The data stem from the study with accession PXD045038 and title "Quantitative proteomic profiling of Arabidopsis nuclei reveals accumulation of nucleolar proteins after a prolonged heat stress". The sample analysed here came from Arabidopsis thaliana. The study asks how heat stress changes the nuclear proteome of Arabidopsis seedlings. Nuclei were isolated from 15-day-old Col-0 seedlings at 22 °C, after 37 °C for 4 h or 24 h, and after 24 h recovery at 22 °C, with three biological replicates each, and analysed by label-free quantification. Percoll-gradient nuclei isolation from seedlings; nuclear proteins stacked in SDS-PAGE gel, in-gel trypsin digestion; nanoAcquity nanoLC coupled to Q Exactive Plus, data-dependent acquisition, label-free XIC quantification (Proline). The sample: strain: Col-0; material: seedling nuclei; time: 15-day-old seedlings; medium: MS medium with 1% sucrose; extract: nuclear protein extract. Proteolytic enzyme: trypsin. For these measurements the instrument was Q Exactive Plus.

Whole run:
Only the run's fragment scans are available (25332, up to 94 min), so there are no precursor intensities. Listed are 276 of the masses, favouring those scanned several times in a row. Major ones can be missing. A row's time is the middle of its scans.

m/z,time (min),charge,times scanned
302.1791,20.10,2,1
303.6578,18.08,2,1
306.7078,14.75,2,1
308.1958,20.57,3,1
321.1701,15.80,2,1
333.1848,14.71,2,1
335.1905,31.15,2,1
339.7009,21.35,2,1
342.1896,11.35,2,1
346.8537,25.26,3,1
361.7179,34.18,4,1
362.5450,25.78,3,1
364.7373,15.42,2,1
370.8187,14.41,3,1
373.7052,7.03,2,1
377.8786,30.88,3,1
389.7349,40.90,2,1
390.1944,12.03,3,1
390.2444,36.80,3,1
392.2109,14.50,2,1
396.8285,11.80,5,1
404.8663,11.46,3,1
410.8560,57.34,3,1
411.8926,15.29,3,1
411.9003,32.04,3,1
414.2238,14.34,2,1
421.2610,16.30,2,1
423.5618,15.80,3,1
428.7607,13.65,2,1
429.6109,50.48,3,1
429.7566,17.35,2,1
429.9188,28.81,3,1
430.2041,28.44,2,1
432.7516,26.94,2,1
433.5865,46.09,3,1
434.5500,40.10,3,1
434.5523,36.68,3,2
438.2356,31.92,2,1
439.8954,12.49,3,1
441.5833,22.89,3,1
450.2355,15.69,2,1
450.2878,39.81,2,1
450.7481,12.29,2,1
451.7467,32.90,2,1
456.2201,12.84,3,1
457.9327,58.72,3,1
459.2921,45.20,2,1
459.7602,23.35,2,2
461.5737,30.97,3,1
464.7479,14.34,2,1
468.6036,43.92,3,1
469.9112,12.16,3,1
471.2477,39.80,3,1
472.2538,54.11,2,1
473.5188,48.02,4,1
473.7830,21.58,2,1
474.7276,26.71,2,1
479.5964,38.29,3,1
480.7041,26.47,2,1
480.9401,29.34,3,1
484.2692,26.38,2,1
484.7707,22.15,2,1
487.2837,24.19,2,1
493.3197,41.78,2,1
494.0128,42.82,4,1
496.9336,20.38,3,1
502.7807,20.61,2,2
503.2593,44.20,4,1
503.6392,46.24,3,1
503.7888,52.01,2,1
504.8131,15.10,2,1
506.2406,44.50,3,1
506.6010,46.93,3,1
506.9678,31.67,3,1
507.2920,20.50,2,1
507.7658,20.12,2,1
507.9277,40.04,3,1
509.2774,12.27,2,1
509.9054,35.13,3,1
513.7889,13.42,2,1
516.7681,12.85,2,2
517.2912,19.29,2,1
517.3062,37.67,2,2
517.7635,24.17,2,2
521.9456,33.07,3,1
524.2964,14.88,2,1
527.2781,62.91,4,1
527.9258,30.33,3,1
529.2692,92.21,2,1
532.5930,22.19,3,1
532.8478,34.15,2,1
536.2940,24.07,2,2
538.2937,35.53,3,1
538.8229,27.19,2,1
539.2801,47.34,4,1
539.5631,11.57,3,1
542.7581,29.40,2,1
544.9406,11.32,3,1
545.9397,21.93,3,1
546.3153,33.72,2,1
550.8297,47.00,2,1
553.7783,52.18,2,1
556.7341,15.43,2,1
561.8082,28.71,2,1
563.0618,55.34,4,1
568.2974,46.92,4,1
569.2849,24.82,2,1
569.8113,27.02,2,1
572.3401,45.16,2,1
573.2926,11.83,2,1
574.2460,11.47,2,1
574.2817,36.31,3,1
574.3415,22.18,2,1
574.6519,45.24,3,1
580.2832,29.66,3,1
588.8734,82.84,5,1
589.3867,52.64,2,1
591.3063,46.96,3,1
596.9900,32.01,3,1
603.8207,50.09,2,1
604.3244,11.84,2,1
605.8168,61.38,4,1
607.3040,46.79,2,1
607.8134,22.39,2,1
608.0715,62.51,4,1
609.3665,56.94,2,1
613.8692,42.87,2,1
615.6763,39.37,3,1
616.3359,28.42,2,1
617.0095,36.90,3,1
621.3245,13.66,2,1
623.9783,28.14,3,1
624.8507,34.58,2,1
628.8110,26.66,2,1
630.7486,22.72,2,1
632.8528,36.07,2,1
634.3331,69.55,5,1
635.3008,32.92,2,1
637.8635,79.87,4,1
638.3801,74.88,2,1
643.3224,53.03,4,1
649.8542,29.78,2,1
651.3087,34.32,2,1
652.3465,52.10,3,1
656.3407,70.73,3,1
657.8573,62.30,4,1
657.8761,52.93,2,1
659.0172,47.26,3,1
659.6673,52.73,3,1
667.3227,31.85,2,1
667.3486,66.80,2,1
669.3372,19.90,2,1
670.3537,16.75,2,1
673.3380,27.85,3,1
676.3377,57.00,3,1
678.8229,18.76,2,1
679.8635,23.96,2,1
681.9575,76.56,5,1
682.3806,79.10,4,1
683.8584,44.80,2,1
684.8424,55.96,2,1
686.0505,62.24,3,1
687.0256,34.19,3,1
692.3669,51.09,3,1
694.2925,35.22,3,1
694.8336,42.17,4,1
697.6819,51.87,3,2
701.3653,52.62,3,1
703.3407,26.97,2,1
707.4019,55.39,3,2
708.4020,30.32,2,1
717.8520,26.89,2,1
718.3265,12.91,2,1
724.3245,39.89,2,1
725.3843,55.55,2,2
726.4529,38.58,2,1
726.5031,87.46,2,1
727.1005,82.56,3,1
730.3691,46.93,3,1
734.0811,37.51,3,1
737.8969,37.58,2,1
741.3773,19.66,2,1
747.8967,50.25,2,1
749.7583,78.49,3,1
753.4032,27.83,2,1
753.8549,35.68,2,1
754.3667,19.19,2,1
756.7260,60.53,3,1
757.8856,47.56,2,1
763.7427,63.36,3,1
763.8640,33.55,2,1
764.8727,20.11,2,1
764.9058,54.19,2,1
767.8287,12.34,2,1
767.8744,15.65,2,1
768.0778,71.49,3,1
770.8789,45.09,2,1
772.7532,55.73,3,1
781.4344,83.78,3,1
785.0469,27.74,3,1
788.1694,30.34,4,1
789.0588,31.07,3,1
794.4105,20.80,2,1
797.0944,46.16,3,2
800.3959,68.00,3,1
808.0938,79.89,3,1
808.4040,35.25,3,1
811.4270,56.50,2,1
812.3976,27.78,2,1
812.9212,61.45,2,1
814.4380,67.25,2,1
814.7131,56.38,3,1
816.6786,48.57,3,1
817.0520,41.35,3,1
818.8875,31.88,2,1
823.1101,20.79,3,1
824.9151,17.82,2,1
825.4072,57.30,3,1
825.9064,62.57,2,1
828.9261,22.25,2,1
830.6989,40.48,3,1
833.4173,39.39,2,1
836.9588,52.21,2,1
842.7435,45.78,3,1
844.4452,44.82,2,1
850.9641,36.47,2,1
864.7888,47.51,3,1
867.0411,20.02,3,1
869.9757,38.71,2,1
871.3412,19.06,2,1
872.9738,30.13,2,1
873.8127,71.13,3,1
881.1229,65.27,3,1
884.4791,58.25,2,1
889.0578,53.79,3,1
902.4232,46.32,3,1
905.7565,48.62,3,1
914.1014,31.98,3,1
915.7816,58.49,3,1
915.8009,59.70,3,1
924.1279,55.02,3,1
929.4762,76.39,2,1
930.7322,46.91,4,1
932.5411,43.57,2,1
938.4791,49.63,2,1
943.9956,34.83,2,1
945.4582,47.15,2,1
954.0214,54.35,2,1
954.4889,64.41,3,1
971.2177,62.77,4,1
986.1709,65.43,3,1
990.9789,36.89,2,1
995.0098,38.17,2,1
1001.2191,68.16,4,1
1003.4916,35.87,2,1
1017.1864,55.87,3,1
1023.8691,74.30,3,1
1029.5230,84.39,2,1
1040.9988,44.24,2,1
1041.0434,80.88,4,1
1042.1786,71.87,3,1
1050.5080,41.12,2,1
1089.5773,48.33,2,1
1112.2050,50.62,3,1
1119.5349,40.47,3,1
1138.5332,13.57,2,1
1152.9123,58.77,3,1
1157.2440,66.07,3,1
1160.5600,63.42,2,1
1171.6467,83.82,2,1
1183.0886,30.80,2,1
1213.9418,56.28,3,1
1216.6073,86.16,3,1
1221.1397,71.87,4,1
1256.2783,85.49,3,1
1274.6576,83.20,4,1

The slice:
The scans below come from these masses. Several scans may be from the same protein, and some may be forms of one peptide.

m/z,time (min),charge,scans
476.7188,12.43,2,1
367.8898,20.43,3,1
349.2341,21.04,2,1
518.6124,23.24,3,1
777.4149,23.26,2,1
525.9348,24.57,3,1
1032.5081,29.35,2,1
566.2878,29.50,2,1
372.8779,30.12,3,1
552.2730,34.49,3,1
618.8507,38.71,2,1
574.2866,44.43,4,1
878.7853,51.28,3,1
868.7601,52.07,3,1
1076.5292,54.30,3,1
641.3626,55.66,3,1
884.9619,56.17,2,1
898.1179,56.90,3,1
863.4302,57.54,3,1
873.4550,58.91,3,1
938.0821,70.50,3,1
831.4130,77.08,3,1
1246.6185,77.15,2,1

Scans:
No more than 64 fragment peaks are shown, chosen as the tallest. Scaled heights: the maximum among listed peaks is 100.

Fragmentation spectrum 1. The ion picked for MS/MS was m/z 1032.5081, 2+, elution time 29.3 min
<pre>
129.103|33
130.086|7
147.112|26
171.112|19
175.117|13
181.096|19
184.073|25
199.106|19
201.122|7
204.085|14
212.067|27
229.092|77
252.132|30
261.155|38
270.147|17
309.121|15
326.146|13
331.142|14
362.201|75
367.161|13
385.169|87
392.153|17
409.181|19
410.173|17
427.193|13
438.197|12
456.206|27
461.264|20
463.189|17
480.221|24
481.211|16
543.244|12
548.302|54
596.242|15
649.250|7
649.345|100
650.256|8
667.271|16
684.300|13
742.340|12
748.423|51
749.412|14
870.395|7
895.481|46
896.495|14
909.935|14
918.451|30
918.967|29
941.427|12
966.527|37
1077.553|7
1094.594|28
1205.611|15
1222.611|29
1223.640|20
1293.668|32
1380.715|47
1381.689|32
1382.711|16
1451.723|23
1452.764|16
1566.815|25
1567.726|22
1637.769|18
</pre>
Best candidate: NNPTADASAQQAFVTSVTNK
Confidence: 99%
Source protein: GDSL esterase/lipase 22 (GLL22, Q1H583)
Peak assignments: 129.103 y1-H2O, 130.086 y1-NH3, 147.112 y1, 171.112 internal PT-CO, 181.096 internal PT-H2O, 199.106 internal PT, 201.122 internal VT, 212.067 b2-NH3, 229.092 b2, 261.155 y2, 309.121 b3-NH3, 326.146 b3, 362.201 y3, 385.169 internal PTAD, 409.181 b4-H2O, 410.173 b4-NH3, 427.193 b4, 456.206 internal PTADA, 461.264 y4, 480.221 b5-H2O, 481.211 b5-NH3, 548.302 y5, 596.242 b6-NH3, 649.345 y6, 667.271 b7-NH3, 684.300 b7, 748.423 y7, 895.481 y8, 909.935 y18-NH3²⁺, 918.451 y18²⁺, 966.527 y9, 1077.553 y10-NH3, 1094.594 y10, 1205.611 y11-NH3, 1293.668 y12, 1380.715 y13, 1451.723 y14

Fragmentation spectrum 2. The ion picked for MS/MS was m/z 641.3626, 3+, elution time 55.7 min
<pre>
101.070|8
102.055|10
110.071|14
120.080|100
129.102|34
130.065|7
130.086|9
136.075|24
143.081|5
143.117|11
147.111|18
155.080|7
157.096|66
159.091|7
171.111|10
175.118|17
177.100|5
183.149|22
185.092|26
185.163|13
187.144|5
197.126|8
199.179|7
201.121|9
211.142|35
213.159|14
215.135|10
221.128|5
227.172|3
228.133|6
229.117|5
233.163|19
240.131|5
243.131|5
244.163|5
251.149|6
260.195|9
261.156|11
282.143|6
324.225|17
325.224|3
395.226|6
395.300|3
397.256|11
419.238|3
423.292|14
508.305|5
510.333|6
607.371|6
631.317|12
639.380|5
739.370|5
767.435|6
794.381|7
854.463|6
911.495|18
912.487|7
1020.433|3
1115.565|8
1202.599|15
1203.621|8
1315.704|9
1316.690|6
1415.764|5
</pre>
Best candidate: SPPLIVLSGFGSQELHLK
Confidence: 99%
Source protein: Peter Pan-like protein (PPAN, Q9ASU7)
Peak assignments: 101.070 imm(Q), 102.055 imm(E), 110.071 imm(H), 120.080 imm(F), 129.102 y1-H2O, 130.086 y1-NH3, 147.111 y1, 157.096 a2, 183.149 internal PL-CO, 185.092 b2, 185.163 internal IV-CO, 199.179 internal LI-CO, 201.121 internal LS, 211.142 internal PL, 213.159 internal IV, 215.135 internal EL-CO, 227.172 internal LI, 243.131 internal EL, 251.149 internal LH, 260.195 y2, 282.143 b3, 324.225 internal PLI, 395.226 b4, 397.256 y3, 423.292 internal PLIV, 508.305 b5, 510.333 y4, 607.371 b6, 639.380 y5, 767.435 y6, 854.463 y7, 911.495 y8, 1115.565 y10, 1202.599 y11, 1315.704 y12

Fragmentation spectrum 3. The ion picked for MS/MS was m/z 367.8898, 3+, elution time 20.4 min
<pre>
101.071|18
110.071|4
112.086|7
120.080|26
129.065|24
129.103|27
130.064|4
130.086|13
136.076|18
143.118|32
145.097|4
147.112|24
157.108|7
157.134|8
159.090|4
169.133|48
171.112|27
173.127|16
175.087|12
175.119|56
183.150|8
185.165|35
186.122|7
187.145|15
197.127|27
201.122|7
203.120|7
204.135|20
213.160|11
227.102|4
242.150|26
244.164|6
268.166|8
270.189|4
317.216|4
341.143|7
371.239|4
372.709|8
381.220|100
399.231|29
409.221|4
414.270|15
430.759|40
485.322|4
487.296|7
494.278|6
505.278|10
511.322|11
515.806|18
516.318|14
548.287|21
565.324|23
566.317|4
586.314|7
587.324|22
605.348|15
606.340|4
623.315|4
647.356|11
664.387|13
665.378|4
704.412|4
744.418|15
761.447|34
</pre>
Best candidate: AGIVPVSFRR
Confidence: 45%
Not ruled out: AGIVPVAYRR (45%)
The fragments do not clearly separate these candidates.
Peak assignments (first sequence): 101.071 a2, 112.086 imm(R-NH3), 120.080 imm(F), 129.065 b2, 143.118 internal GI-CO, 157.108 y1-H2O, 169.133 internal VP-CO, 171.112 internal GI, 175.119 y1, 185.165 internal IV-CO, 197.127 internal VP, 213.160 internal IV, 242.150 b3, 372.709 y6-NH3²⁺, 381.220 y6²⁺, 430.759 y7²⁺, 487.296 y8²⁺, 515.806 y9²⁺, 548.287 y4-NH3, 565.324 y4, 647.356 y5-NH3, 664.387 y5, 744.418 y6-NH3, 761.447 y6

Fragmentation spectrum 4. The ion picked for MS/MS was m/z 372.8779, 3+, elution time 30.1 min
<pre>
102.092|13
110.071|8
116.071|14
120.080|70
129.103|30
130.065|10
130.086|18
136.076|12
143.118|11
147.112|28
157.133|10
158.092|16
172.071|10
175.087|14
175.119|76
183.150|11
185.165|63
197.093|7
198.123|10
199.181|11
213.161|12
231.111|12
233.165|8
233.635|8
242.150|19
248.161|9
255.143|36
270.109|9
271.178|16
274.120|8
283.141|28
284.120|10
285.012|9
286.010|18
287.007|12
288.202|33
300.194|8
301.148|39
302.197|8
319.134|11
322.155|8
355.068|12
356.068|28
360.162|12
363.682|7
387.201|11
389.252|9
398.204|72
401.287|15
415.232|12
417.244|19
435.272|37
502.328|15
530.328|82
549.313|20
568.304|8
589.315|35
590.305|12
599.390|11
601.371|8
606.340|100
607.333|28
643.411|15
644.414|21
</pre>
Best candidate: KGDPIGNFLR
Confidence: 99%
Source protein: Protein XAP5 CIRCADIAN TIMEKEEPER (XCT, Q8H110)
Peak assignments: 120.080 imm(F), 158.092 y1-NH3, 172.071 internal GN, 175.119 y1, 270.109 internal GDP, 271.178 y2-NH3, 283.141 b3-H2O, 284.120 b3-NH3, 288.202 y2, 301.148 b3, 398.204 b4, 435.272 y3, 549.313 y4, 568.304 b6, 589.315 y5-NH3, 606.340 y5

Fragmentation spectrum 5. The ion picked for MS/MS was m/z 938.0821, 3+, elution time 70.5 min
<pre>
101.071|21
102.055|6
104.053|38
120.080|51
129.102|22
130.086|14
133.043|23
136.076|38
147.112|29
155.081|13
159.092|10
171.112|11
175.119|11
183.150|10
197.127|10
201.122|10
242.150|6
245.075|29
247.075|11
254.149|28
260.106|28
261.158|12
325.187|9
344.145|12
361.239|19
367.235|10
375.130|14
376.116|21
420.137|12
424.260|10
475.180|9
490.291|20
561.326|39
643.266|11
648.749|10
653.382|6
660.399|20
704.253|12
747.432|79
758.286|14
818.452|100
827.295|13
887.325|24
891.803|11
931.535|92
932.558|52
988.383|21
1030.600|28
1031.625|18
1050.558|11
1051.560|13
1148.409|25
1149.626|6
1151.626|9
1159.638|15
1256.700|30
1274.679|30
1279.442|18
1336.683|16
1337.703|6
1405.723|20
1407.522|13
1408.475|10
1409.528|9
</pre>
Best candidate: FGHDWDETC(+57.02)MQMDEVLASVAETIK
Confidence: 99%
Source protein: Thioredoxin-like protein YLS8 (YLS8, Q9FE62)
Peak assignments: 101.071 imm(Q), 102.055 imm(E), 104.053 imm(M), 120.080 imm(F), 129.102 y1-H2O, 130.086 y1-NH3, 133.043 imm(C(cam)), 147.112 y1, 159.092 imm(W), 171.112 internal VA, 245.075 internal DE, 247.075 internal MD, 260.106 internal MQ, 344.145 internal DEV, 361.239 y3, 375.130 internal QMD, 376.116 internal MDE, 420.137 internal C(+57.02)MQ, 475.180 internal MDEV, 490.291 y4, 561.326 y5, 643.266 b5, 660.399 y6, 704.253 b11²⁺, 747.432 y7, 758.286 b6, 818.452 y8, 827.295 b13²⁺, 887.325 b7, 891.803 b14²⁺, 931.535 y9, 988.383 b8, 1030.600 y10, 1148.409 b9, 1159.638 y11, 1274.679 y12, 1279.442 b10, 1405.723 y13, 1407.522 b11

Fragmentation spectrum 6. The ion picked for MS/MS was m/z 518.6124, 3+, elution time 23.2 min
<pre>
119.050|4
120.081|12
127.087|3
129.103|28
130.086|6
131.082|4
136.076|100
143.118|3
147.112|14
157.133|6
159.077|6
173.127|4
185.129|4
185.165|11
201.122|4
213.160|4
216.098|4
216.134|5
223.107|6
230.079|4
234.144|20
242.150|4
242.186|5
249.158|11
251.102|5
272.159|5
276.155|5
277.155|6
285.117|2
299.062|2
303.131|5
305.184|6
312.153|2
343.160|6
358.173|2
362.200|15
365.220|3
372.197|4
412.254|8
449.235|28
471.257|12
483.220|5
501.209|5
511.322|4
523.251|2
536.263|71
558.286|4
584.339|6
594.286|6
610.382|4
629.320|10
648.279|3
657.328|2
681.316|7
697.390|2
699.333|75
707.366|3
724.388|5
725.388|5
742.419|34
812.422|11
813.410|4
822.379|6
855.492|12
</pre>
Best candidate: LKNDISALYSSGASK
Confidence: 99%
Source protein: GDSL esterase/lipase 22 (GLL22, Q1H583)
Peak assignments: 129.103 y1-H2O, 130.086 y1-NH3, 131.082 internal SA-CO, 136.076 imm(Y), 147.112 y1, 157.133 internal AL-CO, 159.077 internal SA, 173.127 internal IS-CO, 185.129 internal AL, 201.122 internal IS, 216.098 internal SGA, 216.134 y2-H2O, 223.107 internal YS-CO, 230.079 internal ND, 234.144 y2, 242.186 b2, 249.158 internal LY-CO, 251.102 internal YS, 272.159 internal ISA, 277.155 internal LY, 303.131 internal SSGA, 305.184 y3, 343.160 internal NDI, 358.173 internal KND, 362.200 y4, 449.235 y5, 471.257 b4, 536.263 y6, 584.339 b5, 681.316 y7-H2O, 699.333 y7, 724.388 b7-H2O, 725.388 b7-NH3, 742.419 b7, 812.422 y8, 855.492 b8

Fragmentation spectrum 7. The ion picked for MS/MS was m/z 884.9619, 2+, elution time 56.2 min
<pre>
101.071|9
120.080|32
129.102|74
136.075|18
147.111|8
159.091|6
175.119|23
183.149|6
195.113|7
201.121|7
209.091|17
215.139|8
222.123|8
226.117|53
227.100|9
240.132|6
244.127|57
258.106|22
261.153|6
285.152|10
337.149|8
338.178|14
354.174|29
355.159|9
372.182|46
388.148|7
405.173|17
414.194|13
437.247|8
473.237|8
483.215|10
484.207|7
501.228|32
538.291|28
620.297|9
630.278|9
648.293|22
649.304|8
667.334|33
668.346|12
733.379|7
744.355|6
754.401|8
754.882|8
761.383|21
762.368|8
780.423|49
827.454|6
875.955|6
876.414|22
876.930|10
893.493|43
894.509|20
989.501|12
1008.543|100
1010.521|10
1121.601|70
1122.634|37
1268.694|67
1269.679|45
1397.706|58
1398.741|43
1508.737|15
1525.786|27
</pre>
Best candidate: DKQEFIDIIETVYR
Confidence: 99%
Source protein: Thioredoxin-like protein YLS8 (YLS8, Q9FE62)
Peak assignments: 101.071 imm(Q), 120.080 imm(F), 136.075 imm(Y), 175.119 y1, 201.121 internal TV, 226.117 b2-H2O, 227.100 b2-NH3, 244.127 b2, 258.106 internal QE, 338.178 y2, 354.174 b3-H2O, 355.159 b3-NH3, 372.182 b3, 405.173 internal QEF, 437.247 y3, 483.215 b4-H2O, 484.207 b4-NH3, 501.228 b4, 538.291 y4, 620.297 a5, 630.278 b5-H2O, 648.293 b5, 667.334 y5, 733.379 a6, 744.355 b6-NH3, 754.401 y12-H2O²⁺, 754.882 y12-NH3²⁺, 761.383 b6, 780.423 y6, 827.454 y13²⁺, 875.955 precursor-H2O²⁺, 876.414 b7, 893.493 y7, 989.501 b8, 1008.543 y8, 1121.601 y9, 1268.694 y10, 1397.706 y11, 1508.737 y12-NH3, 1525.786 y12

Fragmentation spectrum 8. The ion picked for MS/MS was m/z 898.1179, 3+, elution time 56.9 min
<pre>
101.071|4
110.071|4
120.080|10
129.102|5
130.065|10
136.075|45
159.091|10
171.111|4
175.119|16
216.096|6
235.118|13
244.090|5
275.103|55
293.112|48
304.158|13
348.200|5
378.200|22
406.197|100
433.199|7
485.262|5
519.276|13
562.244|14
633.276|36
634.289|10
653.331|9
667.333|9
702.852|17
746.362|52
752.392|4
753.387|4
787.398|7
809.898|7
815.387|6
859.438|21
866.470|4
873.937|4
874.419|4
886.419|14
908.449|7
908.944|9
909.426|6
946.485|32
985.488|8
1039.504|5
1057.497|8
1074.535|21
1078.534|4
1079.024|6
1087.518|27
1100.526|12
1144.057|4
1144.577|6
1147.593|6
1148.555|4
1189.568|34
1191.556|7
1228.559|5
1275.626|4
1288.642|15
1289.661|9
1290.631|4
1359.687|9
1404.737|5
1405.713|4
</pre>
Best candidate: (+42.01)-SYLLPHLHSGWAVDQSILAEEER
Confidence: 99%
Source protein: Thioredoxin-like protein YLS8 (YLS8, Q9FE62)
Peak assignments: 101.071 imm(Q), 110.071 imm(H), 136.075 imm(Y), 159.091 imm(W), 171.111 internal AV, 175.119 y1, 216.096 internal QS, 235.118 internal PH, 244.090 internal DQ, 275.103 b2-H2O, 293.112 b2, 304.158 y2, 348.200 internal LPH, 378.200 a3, 406.197 b3, 433.199 y3, 485.262 internal PHLH, 519.276 b4, 562.244 y4, 633.276 y5, 667.333 b11²⁺, 702.852 b12²⁺, 746.362 y6, 752.392 b13²⁺, 753.387 b6, 809.898 b14²⁺, 859.438 y7, 866.470 b7, 873.937 b15²⁺, 908.449 b16-H2O²⁺, 908.944 b16-NH3²⁺, 946.485 y8, 1057.497 y9-NH3, 1074.535 y9, 1078.534 y19-H2O²⁺, 1079.024 y19-NH3²⁺, 1087.518 y19²⁺, 1144.057 y20²⁺, 1147.593 b10, 1189.568 y10, 1288.642 y11, 1359.687 y12

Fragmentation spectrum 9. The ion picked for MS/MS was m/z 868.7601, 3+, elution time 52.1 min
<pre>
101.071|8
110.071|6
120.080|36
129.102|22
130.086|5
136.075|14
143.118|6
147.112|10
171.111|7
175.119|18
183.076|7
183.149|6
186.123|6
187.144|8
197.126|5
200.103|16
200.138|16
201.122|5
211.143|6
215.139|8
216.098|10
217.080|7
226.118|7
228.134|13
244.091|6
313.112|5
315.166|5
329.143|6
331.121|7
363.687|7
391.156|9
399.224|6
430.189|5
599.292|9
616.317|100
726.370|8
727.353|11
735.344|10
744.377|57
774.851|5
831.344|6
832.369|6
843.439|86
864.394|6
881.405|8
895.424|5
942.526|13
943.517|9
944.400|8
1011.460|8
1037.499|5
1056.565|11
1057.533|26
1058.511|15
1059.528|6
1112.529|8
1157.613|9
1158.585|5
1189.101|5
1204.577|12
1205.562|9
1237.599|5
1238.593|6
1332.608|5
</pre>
Best candidate: AQEM(+15.99)FAHLLFGADTNVVQPMNVR
Confidence: 99%
Source protein: GDSL esterase/lipase 22 (GLL22, Q1H583)
Peak assignments: 101.071 imm(Q), 110.071 imm(H), 120.080 imm(F), 175.119 y1, 183.076 b2-NH3, 200.103 b2, 200.138 internal VQ-CO, 216.098 internal TN, 217.080 internal DT, 226.118 internal QP, 228.134 internal VQ, 244.091 internal GAD, 315.166 internal TNV, 329.143 b3, 430.189 internal DTNV, 599.292 y5-NH3, 616.317 y5, 727.353 y6-NH3, 744.377 y6, 774.851 b14²⁺, 831.344 b7, 843.439 y7, 881.405 b16²⁺, 942.526 y8, 1056.565 y9, 1057.533 b9, 1157.613 y10, 1204.577 b10

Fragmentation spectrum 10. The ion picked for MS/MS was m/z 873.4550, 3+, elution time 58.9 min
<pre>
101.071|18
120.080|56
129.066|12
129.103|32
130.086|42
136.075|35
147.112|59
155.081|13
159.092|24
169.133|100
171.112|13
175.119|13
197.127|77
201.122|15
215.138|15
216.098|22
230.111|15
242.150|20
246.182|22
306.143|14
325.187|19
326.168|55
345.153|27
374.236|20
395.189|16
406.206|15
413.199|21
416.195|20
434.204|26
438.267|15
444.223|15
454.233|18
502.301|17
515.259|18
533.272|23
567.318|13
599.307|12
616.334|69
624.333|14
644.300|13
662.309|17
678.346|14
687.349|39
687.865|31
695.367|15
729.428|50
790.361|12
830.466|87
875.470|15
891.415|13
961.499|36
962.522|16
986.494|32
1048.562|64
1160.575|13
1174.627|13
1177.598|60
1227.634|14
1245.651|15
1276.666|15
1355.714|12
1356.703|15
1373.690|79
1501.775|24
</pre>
Best candidate: GASFAVEGATLLGAPVESMTLNQQVK
Confidence: 99%
Source protein: GDSL esterase/lipase 22 (GLL22, Q1H583)
Peak assignments: 101.071 a2, 120.080 imm(F), 129.066 b2, 129.103 y1-H2O, 130.086 y1-NH3, 147.112 y1, 169.133 internal PV-CO, 171.112 internal AV, 197.127 internal PV, 215.138 internal TL, 216.098 b3, 242.150 internal LGA, 246.182 y2, 306.143 internal ASF, 325.187 internal GAPV, 345.153 b4-H2O, 374.236 y3, 406.206 a5, 416.195 b5-H2O, 434.204 b5, 502.301 y4, 515.259 b6-H2O, 533.272 b6, 599.307 y5-NH3, 616.334 y5, 644.300 b7-H2O, 662.309 b7, 678.346 y12-H2O²⁺, 687.349 y12²⁺, 729.428 y6, 790.361 b9, 830.466 y7, 891.415 b10, 961.499 y8, 986.494 b11-H2O, 1048.562 y9, 1160.575 y10-NH3, 1174.627 b13, 1177.598 y10, 1227.634 b14-H2O, 1245.651 b14, 1276.666 y11, 1355.714 y12-H2O, 1356.703 y12-NH3, 1373.690 y12, 1501.775 y14

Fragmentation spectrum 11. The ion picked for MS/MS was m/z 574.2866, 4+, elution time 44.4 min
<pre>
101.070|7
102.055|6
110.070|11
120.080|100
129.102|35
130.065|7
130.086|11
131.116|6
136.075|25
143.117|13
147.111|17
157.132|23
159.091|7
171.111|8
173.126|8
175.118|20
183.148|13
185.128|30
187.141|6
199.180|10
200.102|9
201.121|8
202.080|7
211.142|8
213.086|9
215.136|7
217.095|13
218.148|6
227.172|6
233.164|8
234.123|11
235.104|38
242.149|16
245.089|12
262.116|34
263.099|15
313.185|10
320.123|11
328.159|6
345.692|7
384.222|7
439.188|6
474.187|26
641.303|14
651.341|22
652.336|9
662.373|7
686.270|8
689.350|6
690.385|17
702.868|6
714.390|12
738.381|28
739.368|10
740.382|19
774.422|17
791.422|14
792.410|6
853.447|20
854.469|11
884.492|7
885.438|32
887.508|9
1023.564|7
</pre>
Best candidate: SRDDPN(+0.98)GKFSDGLITPDFLAK
Confidence: 85%
Not ruled out: other (15%)
Source protein: GDSL esterase/lipase 22 (GLL22, Q1H583)
Peak assignments: 120.080 imm(F), 129.102 y1-H2O, 130.086 y1-NH3, 147.111 y1, 201.121 y2-NH3, 218.148 y2, 345.692 y6²⁺, 474.187 b4, 686.270 b6, 690.385 y6, 791.422 y7, 853.447 y16-H2O²⁺

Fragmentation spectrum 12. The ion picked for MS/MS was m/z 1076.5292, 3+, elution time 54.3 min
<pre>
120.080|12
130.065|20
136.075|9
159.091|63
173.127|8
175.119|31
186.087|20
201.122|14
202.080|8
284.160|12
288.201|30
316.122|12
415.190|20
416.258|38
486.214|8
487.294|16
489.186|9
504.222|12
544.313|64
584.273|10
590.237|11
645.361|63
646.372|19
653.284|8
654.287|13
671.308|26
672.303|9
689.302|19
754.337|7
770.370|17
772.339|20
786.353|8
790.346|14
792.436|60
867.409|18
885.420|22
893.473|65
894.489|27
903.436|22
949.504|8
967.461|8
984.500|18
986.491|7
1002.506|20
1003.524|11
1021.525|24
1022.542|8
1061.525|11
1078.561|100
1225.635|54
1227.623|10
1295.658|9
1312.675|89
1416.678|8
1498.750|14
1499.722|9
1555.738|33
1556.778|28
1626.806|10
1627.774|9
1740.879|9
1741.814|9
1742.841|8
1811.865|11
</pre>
Best candidate: VTTSDGQTIVSNNVANAGWSFGQTFTGAQLR
Confidence: 99%
Source protein: Expansin-A1 (EXPA1, Q9C554)
Peak assignments: 120.080 imm(F), 159.091 imm(W), 173.127 a2, 175.119 y1, 186.087 internal GQ, 201.122 b2, 202.080 internal SN, 284.160 b3-H2O, 288.201 y2, 316.122 internal SNN, 415.190 internal VSNN, 416.258 y3, 486.214 b5-H2O, 487.294 y4, 504.222 b5, 544.313 y5, 645.361 y6, 671.308 b7-H2O, 689.302 b7, 772.339 b8-H2O, 790.346 b8, 792.436 y7, 885.420 b9-H2O, 893.473 y8, 903.436 b9, 984.500 b10-H2O, 1002.506 b10, 1003.524 y9-H2O, 1021.525 y9, 1061.525 y10-NH3, 1078.561 y10, 1225.635 y11, 1295.658 y12-NH3, 1312.675 y12, 1416.678 b14, 1498.750 y13, 1555.738 y14, 1626.806 y15, 1740.879 y16, 1811.865 y17

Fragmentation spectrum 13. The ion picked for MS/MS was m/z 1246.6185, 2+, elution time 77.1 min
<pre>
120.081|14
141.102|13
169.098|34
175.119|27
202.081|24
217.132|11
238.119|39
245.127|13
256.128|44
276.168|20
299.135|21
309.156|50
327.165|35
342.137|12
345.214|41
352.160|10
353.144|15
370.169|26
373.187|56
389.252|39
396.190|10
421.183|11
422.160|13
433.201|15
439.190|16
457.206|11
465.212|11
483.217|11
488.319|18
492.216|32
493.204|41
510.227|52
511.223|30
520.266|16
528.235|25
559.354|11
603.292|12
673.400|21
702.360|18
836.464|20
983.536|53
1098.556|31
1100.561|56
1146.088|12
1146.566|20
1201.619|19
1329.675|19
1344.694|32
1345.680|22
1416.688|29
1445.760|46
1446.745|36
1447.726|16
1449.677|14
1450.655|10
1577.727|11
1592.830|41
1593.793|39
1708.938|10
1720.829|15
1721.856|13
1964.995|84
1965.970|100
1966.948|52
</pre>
Best candidate: NSPASAPFQFTVFDFYNAVLTR
Confidence: 99%
Source protein: GDSL esterase/lipase 22 (GLL22, Q1H583)
Peak assignments: 120.081 imm(F), 141.102 internal PA-CO, 169.098 internal PA, 175.119 y1, 202.081 b2, 217.132 internal PF-CO, 238.119 internal SPA-H2O, 245.127 internal PF, 256.128 internal SPA, 276.168 y2, 299.135 b3, 327.165 internal PASA, 352.160 b4-H2O, 353.144 b4-NH3, 370.169 b4, 373.187 internal PFQ, 389.252 y3, 439.190 b5-H2O, 457.206 b5, 488.319 y4, 510.227 b6-H2O, 511.223 b6-NH3, 528.235 b6, 559.354 y5, 673.400 y6, 836.464 y7, 983.536 y8, 1098.556 y9, 1146.088 y20²⁺, 1344.694 y11, 1445.760 y12, 1592.830 y13, 1964.995 y16

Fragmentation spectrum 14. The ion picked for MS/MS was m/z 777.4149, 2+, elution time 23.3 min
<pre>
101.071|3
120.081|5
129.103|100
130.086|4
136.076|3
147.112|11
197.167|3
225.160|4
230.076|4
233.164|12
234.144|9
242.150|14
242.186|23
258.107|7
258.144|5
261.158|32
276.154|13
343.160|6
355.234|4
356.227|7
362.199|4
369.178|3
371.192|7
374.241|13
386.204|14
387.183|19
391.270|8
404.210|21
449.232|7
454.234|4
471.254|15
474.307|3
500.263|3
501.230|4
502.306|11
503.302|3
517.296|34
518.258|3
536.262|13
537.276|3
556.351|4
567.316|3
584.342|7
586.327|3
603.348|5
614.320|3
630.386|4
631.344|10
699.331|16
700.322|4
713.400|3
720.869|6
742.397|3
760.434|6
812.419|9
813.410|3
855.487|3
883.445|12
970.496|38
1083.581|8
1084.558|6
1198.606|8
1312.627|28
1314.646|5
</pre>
The same neutral mass as scan 6, in a different charge state and at about the same time. Recurring here: that scan's b8, y1, y2, y4, y5, y6, y7 and y8.
Best candidate: LKNDISALYSSGASK
Confidence: 99%
Source protein: GDSL esterase/lipase 22 (GLL22, Q1H583)
Peak assignments: 129.103 y1-H2O, 130.086 y1-NH3, 136.076 imm(Y), 147.112 y1, 225.160 b2-NH3, 234.144 y2, 242.186 b2, 343.160 internal NDI, 356.227 b3, 362.199 y4, 387.183 internal DISA, 449.232 y5, 454.234 b4-NH3, 471.254 b4, 518.258 y6-H2O, 536.262 y6, 567.316 b5-NH3, 584.342 b5, 699.331 y7, 720.869 y14²⁺, 742.397 b7, 812.419 y8, 855.487 b8, 883.445 y9, 970.496 y10, 1083.581 y11, 1198.606 y12, 1312.627 y13

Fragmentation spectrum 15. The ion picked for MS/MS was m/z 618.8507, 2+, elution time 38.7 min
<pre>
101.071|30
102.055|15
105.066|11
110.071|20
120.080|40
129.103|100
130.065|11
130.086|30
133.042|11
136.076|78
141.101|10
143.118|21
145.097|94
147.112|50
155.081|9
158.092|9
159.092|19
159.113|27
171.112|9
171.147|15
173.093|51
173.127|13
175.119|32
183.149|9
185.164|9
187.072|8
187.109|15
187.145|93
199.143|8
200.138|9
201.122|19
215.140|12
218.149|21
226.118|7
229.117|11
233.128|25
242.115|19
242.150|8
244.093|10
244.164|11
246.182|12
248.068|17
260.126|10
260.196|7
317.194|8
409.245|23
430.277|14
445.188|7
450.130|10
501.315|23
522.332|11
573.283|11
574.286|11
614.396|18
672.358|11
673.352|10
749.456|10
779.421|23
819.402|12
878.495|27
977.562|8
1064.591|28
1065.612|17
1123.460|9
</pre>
Best candidate: TASVENLLYVK
Confidence: 99%
Source protein: Protein XAP5 CIRCADIAN TIMEKEEPER (XCT, Q8H110)
Peak assignments: 102.055 imm(E), 129.103 y1-H2O, 130.086 y1-NH3, 136.076 imm(Y), 145.097 a2, 147.112 y1, 155.081 b2-H2O, 173.093 b2, 242.115 b3-H2O, 246.182 y2, 260.126 b3, 409.245 y3, 522.332 y4, 749.456 y6, 878.495 y7, 977.562 y8, 1064.591 y9

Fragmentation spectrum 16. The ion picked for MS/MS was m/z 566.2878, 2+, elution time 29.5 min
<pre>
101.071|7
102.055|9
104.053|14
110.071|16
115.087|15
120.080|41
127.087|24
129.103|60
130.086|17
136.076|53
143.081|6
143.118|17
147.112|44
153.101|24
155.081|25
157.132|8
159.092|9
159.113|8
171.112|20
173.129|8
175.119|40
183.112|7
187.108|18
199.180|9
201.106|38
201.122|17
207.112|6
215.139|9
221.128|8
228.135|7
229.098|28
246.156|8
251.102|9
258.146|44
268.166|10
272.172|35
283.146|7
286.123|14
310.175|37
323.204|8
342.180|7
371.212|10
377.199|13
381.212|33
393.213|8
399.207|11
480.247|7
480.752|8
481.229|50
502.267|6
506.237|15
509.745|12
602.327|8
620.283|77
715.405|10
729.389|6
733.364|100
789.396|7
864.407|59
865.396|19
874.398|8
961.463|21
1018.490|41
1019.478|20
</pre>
Best candidate: IGPMLNEMAR
Confidence: 99%
Source protein: GDSL esterase/lipase 22 (GLL22, Q1H583)
Peak assignments: 102.055 imm(E), 104.053 imm(M), 143.118 a2, 153.101 b2-H2O, 171.112 b2, 175.119 y1, 246.156 y2, 268.166 b3, 286.123 internal GPM, 371.212 a4, 377.199 y3, 399.207 b4, 481.229 y8²⁺, 506.237 y4, 509.745 y9²⁺, 620.283 y5, 733.364 y6, 864.407 y7, 961.463 y8, 1018.490 y9

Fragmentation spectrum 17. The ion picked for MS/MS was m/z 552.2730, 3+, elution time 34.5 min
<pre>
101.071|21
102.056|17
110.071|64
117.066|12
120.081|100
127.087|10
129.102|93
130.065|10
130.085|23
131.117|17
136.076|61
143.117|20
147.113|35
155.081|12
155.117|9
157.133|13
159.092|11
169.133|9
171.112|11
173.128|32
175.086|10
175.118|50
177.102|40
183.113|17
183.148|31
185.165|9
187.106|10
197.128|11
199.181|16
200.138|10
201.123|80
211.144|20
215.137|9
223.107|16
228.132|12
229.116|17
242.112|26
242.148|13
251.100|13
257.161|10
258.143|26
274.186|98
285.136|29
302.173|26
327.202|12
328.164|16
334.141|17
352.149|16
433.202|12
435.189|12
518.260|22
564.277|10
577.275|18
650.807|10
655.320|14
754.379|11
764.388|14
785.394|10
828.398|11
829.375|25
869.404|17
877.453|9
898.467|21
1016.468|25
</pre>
Best candidate: SGPLFHFDVHEDVR
Confidence: 99%
Source protein: Protein XAP5 CIRCADIAN TIMEKEEPER (XCT, Q8H110)
Peak assignments: 102.056 imm(E), 110.071 imm(H), 117.066 a2, 120.081 imm(F), 175.118 y1, 242.112 b3, 257.161 y2-NH3, 274.186 y2, 328.164 y5²⁺, 518.260 y4, 577.275 y9²⁺, 650.807 y10²⁺, 655.320 y5, 754.379 y6, 869.404 y7, 1016.468 y8

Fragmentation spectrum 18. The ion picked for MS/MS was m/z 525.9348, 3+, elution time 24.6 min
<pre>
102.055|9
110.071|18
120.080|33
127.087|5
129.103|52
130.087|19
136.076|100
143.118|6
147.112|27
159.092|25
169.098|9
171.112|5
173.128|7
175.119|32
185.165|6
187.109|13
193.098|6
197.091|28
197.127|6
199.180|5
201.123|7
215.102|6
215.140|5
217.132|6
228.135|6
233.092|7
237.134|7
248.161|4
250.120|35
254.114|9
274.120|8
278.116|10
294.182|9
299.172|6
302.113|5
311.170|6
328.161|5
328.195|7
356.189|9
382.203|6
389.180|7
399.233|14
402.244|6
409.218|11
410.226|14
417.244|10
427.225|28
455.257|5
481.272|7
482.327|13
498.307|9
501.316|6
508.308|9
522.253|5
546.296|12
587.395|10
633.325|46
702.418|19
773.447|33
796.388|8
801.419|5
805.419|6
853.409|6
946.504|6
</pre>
Best candidate: VDWKETSEAHVFK
Confidence: 40%
Not ruled out: other (60%)
Peak assignments: 102.055 imm(E), 110.071 imm(H), 120.080 imm(F), 129.103 y1-H2O, 130.087 y1-NH3, 147.112 y1, 159.092 imm(W), 187.109 a2, 197.091 b2-H2O, 197.127 y3²⁺, 215.102 b2, 294.182 y2, 409.218 y7²⁺

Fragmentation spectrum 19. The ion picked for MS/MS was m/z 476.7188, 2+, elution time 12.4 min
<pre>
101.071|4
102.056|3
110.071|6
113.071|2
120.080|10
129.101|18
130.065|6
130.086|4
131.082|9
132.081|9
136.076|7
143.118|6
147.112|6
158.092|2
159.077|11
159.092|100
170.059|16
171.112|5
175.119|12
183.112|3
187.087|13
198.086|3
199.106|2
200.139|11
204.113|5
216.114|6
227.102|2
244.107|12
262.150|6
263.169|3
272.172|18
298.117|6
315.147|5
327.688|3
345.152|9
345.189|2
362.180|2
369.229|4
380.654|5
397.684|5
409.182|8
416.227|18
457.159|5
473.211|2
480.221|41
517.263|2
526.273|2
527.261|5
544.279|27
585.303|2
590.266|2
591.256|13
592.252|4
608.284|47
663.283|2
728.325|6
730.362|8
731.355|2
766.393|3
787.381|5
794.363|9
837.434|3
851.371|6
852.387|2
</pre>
Best candidate: TGWQAM(+15.99)SR
Confidence: 99%
Source protein: Expansin-A1 (EXPA1, Q9C554)
Peak assignments: 101.071 imm(Q), 131.082 a2, 158.092 y1-NH3, 159.077 b2, 159.092 imm(W), 175.119 y1, 216.114 internal GW-CO, 244.107 internal GW, 262.150 y2, 315.147 internal WQ, 345.152 b3, 345.189 y3-CH4SO, 397.684 y6²⁺, 409.182 y3, 416.227 y4-CH4SO, 473.211 b4, 480.221 y4, 544.279 y5-CH4SO, 590.266 y5-H2O, 591.256 y5-NH3, 608.284 y5, 730.362 y6-CH4SO, 787.381 y7-CH4SO, 794.363 y6, 851.371 y7

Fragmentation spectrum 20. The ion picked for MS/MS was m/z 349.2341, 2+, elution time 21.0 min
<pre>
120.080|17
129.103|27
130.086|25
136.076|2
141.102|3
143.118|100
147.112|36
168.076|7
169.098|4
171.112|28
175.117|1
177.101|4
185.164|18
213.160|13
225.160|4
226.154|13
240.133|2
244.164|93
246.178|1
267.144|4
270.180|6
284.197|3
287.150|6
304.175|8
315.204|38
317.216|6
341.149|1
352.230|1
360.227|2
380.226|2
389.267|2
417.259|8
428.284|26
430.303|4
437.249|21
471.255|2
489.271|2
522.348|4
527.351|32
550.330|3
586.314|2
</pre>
Best candidate: GLVIAPK
Confidence: 75%
Not ruled out: other (25%)
Source protein: Thioredoxin-like protein YLS8 (YLS8, Q9FE62), if the peptide is right
Peak assignments: 129.103 y1-H2O, 130.086 y1-NH3, 141.102 internal AP-CO, 143.118 a2, 147.112 y1, 169.098 internal AP, 171.112 b2, 185.164 internal LV-CO, 213.160 internal LV, 226.154 y2-H2O, 244.164 y2, 270.180 b3, 284.197 internal VIA, 315.204 y3, 428.284 y4, 527.351 y5

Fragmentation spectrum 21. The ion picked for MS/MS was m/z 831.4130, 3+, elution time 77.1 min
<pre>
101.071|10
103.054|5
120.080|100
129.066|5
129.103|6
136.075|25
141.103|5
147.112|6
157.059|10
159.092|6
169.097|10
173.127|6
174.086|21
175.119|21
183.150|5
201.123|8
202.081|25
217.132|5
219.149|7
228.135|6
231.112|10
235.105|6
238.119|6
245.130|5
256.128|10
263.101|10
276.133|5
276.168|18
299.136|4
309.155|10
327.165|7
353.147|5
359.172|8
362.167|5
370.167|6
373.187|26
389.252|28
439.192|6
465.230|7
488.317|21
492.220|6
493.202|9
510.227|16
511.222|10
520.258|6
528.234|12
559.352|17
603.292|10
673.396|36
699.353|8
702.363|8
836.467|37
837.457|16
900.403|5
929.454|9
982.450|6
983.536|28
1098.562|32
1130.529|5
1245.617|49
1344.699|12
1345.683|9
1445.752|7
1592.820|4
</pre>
Same neutral mass as scan 13, in a different charge state and at about the same time. The peaks in common include scan 13's y5, y6, y7, y8, y9, y11, y12 and y13.
Best candidate: NSPASAPFQFTVFDFYNAVLTR
Confidence: 99%
Source protein: GDSL esterase/lipase 22 (GLL22, Q1H583)
Peak assignments: 101.071 imm(Q), 120.080 imm(F), 136.075 imm(Y), 141.103 internal PA-CO, 169.097 internal PA, 174.086 a2, 175.119 y1, 201.123 internal TV, 202.081 b2, 217.132 internal PF-CO, 238.119 internal SPA-H2O, 245.130 internal PF, 256.128 internal SPA, 263.101 internal FD, 276.133 internal FQ, 276.168 y2, 299.136 b3, 327.165 internal PASA, 353.147 b4-NH3, 370.167 b4, 373.187 internal PFQ, 389.252 y3, 439.192 b5-H2O, 488.317 y4, 510.227 b6-H2O, 511.222 b6-NH3, 520.258 internal PFQF, 528.234 b6, 559.352 y5, 673.396 y6, 836.467 y7, 900.403 b9, 983.536 y8, 1098.562 y9, 1130.529 b11-H2O, 1245.617 y10, 1344.699 y11, 1445.752 y12, 1592.820 y13

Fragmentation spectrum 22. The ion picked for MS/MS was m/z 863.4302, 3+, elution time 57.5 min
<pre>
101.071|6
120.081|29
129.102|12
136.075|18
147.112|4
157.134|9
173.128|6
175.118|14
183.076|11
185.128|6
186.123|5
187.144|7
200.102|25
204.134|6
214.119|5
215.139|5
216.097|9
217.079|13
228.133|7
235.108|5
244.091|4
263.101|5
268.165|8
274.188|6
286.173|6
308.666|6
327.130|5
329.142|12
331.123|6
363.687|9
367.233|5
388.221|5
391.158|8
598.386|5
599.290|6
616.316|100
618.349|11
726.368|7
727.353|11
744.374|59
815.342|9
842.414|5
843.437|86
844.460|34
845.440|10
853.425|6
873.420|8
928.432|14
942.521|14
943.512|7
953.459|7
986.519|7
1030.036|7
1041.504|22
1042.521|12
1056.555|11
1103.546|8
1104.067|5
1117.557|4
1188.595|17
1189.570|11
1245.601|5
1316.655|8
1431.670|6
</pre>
Compared with scan 9, the neutral mass is about 15.99 Da lighter. Recurring here: scan 9's b2, b3, y1, y5, y6, y7, y8 and y9. Shifted by that mass, divided by the ion's charge: scan 9's b7 to 815.342, b10 to 1188.595, b16²⁺ to 873.420.
Best candidate: AQEMFAHLLFGADTNVVQPMNVR
Confidence: 99%
Source protein: GDSL esterase/lipase 22 (GLL22, Q1H583)
Peak assignments: 101.071 imm(Q), 120.081 imm(F), 175.118 y1, 183.076 b2-NH3, 186.123 internal NV-CO, 200.102 b2, 214.119 internal NV, 216.097 internal TN, 217.079 internal DT, 228.133 internal VQ, 244.091 internal GAD, 274.188 y2, 308.666 y5²⁺, 329.142 b3, 331.123 internal DTN, 391.158 internal FGAD, 599.290 y5-NH3, 616.316 y5, 727.353 y6-NH3, 744.374 y6, 815.342 b7, 843.437 y7, 873.420 b16²⁺, 928.432 b8, 942.521 y8, 1041.504 b9, 1056.555 y9, 1188.595 b10, 1245.601 b11, 1316.655 b12, 1431.670 b13

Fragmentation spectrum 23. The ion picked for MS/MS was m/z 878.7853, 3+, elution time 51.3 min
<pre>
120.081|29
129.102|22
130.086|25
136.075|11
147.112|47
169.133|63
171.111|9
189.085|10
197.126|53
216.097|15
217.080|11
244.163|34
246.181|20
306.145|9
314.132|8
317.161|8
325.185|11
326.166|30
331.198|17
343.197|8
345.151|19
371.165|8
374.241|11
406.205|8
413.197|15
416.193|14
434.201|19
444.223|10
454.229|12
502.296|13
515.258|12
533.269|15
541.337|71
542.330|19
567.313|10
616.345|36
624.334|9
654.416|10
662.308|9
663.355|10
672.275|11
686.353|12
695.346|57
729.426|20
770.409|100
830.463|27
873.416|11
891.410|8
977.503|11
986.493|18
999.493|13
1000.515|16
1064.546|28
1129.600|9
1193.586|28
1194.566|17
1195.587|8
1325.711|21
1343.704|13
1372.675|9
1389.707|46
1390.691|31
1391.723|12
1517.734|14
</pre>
Relative to scan 10, this peptide measures about 15.99 Da heavier. Shared peaks include that scan's b10, y1, y2, y3, y4, y5, y6 and y7. Shifted by that mass, divided by the ion's charge: that scan's y8 to 977.503, y9 to 1064.546, y10 to 1193.586, y12 to 1389.707, y12²⁺ to 695.346.
Best candidate: GASFAVEGATLLGAPVESM(+15.99)TLNQQVK
Confidence: 99%
Source protein: GDSL esterase/lipase 22 (GLL22, Q1H583)
Peak assignments: 120.081 imm(F), 129.102 y1-H2O, 130.086 y1-NH3, 147.112 y1, 169.133 internal PV-CO, 171.111 internal AV, 189.085 internal ES-CO, 197.126 internal PV, 216.097 b3, 217.080 internal ES, 246.181 y2, 306.145 internal ASF, 325.185 internal GAPV, 343.197 internal GATL, 345.151 b4-H2O, 371.165 internal NQQ, 374.241 y3, 406.205 a5, 416.193 b5-H2O, 434.201 b5, 502.296 y4, 515.258 b6-H2O, 533.269 b6, 616.345 y5, 662.308 b7, 663.355 y12-CH4SO²⁺, 686.353 y12-H2O²⁺, 695.346 y12²⁺, 729.426 y6, 830.463 y7, 873.416 b10-H2O, 891.410 b10, 977.503 y8, 986.493 b11-H2O, 1064.546 y9, 1193.586 y10, 1372.675 y12-NH3, 1389.707 y12, 1517.734 y14

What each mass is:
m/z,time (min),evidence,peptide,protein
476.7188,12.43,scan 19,TGWQAM(+15.99)SR,EXPA1
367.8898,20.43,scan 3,AGIVPVSFRR (only a guess),-
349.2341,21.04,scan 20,GLVIAPK (uncertain),"YLS8, if the peptide is right"
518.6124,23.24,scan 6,LKNDISALYSSGASK,GLL22
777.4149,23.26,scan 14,LKNDISALYSSGASK,GLL22
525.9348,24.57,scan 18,VDWKETSEAHVFK (only a guess),-
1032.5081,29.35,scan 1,NNPTADASAQQAFVTSVTNK,GLL22
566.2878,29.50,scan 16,IGPMLNEMAR,GLL22
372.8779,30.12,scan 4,KGDPIGNFLR,XCT
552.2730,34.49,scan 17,SGPLFHFDVHEDVR,XCT
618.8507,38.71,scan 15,TASVENLLYVK,XCT
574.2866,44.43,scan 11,SRDDPN(+0.98)GKFSDGLITPDFLAK,GLL22
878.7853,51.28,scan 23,GASFAVEGATLLGAPVESM(+15.99)TLNQQVK,GLL22
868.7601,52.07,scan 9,AQEM(+15.99)FAHLLFGADTNVVQPMNVR,GLL22
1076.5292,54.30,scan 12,VTTSDGQTIVSNNVANAGWSFGQTFTGAQLR,EXPA1
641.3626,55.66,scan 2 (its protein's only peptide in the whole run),SPPLIVLSGFGSQELHLK,PPAN (rests on one peptide)
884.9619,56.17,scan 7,DKQEFIDIIETVYR,YLS8
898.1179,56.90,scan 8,(+42.01)-SYLLPHLHSGWAVDQSILAEEER,YLS8
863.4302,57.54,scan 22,AQEMFAHLLFGADTNVVQPMNVR,GLL22
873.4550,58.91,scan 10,GASFAVEGATLLGAPVESMTLNQQVK,GLL22
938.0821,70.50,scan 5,FGHDWDETC(+57.02)MQMDEVLASVAETIK,YLS8
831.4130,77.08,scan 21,NSPASAPFQFTVFDFYNAVLTR,GLL22
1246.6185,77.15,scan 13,NSPASAPFQFTVFDFYNAVLTR,GLL22

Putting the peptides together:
- Scans 1, 6, 9, 10, 11, 13, 14, 16, 21, 22 and 23: 7 peptides of GDSL esterase/lipase 22 (GLL22, Q1H583). These scans cover residues 68-88, 109-134, 169-203, 244-275 and 330-352 of its 391 residues.
- Scans 4, 15 and 17: 3 peptides of Protein XAP5 CIRCADIAN TIMEKEEPER (XCT, Q8H110). These scans cover residues 215-224, 239-249 and 272-285 of its 337 residues.
- Scans 5, 7 and 8: 3 peptides of Thioredoxin-like protein YLS8 (YLS8, Q9FE62). These scans cover residues 2-24, 30-53 and 108-121 of its 142 residues. Scan 20 may belong here too.
- Scans 12 and 19: 2 peptides of Expansin-A1 (EXPA1, Q9C554). These scans cover residues 192-199 and 220-250 of its 250 residues.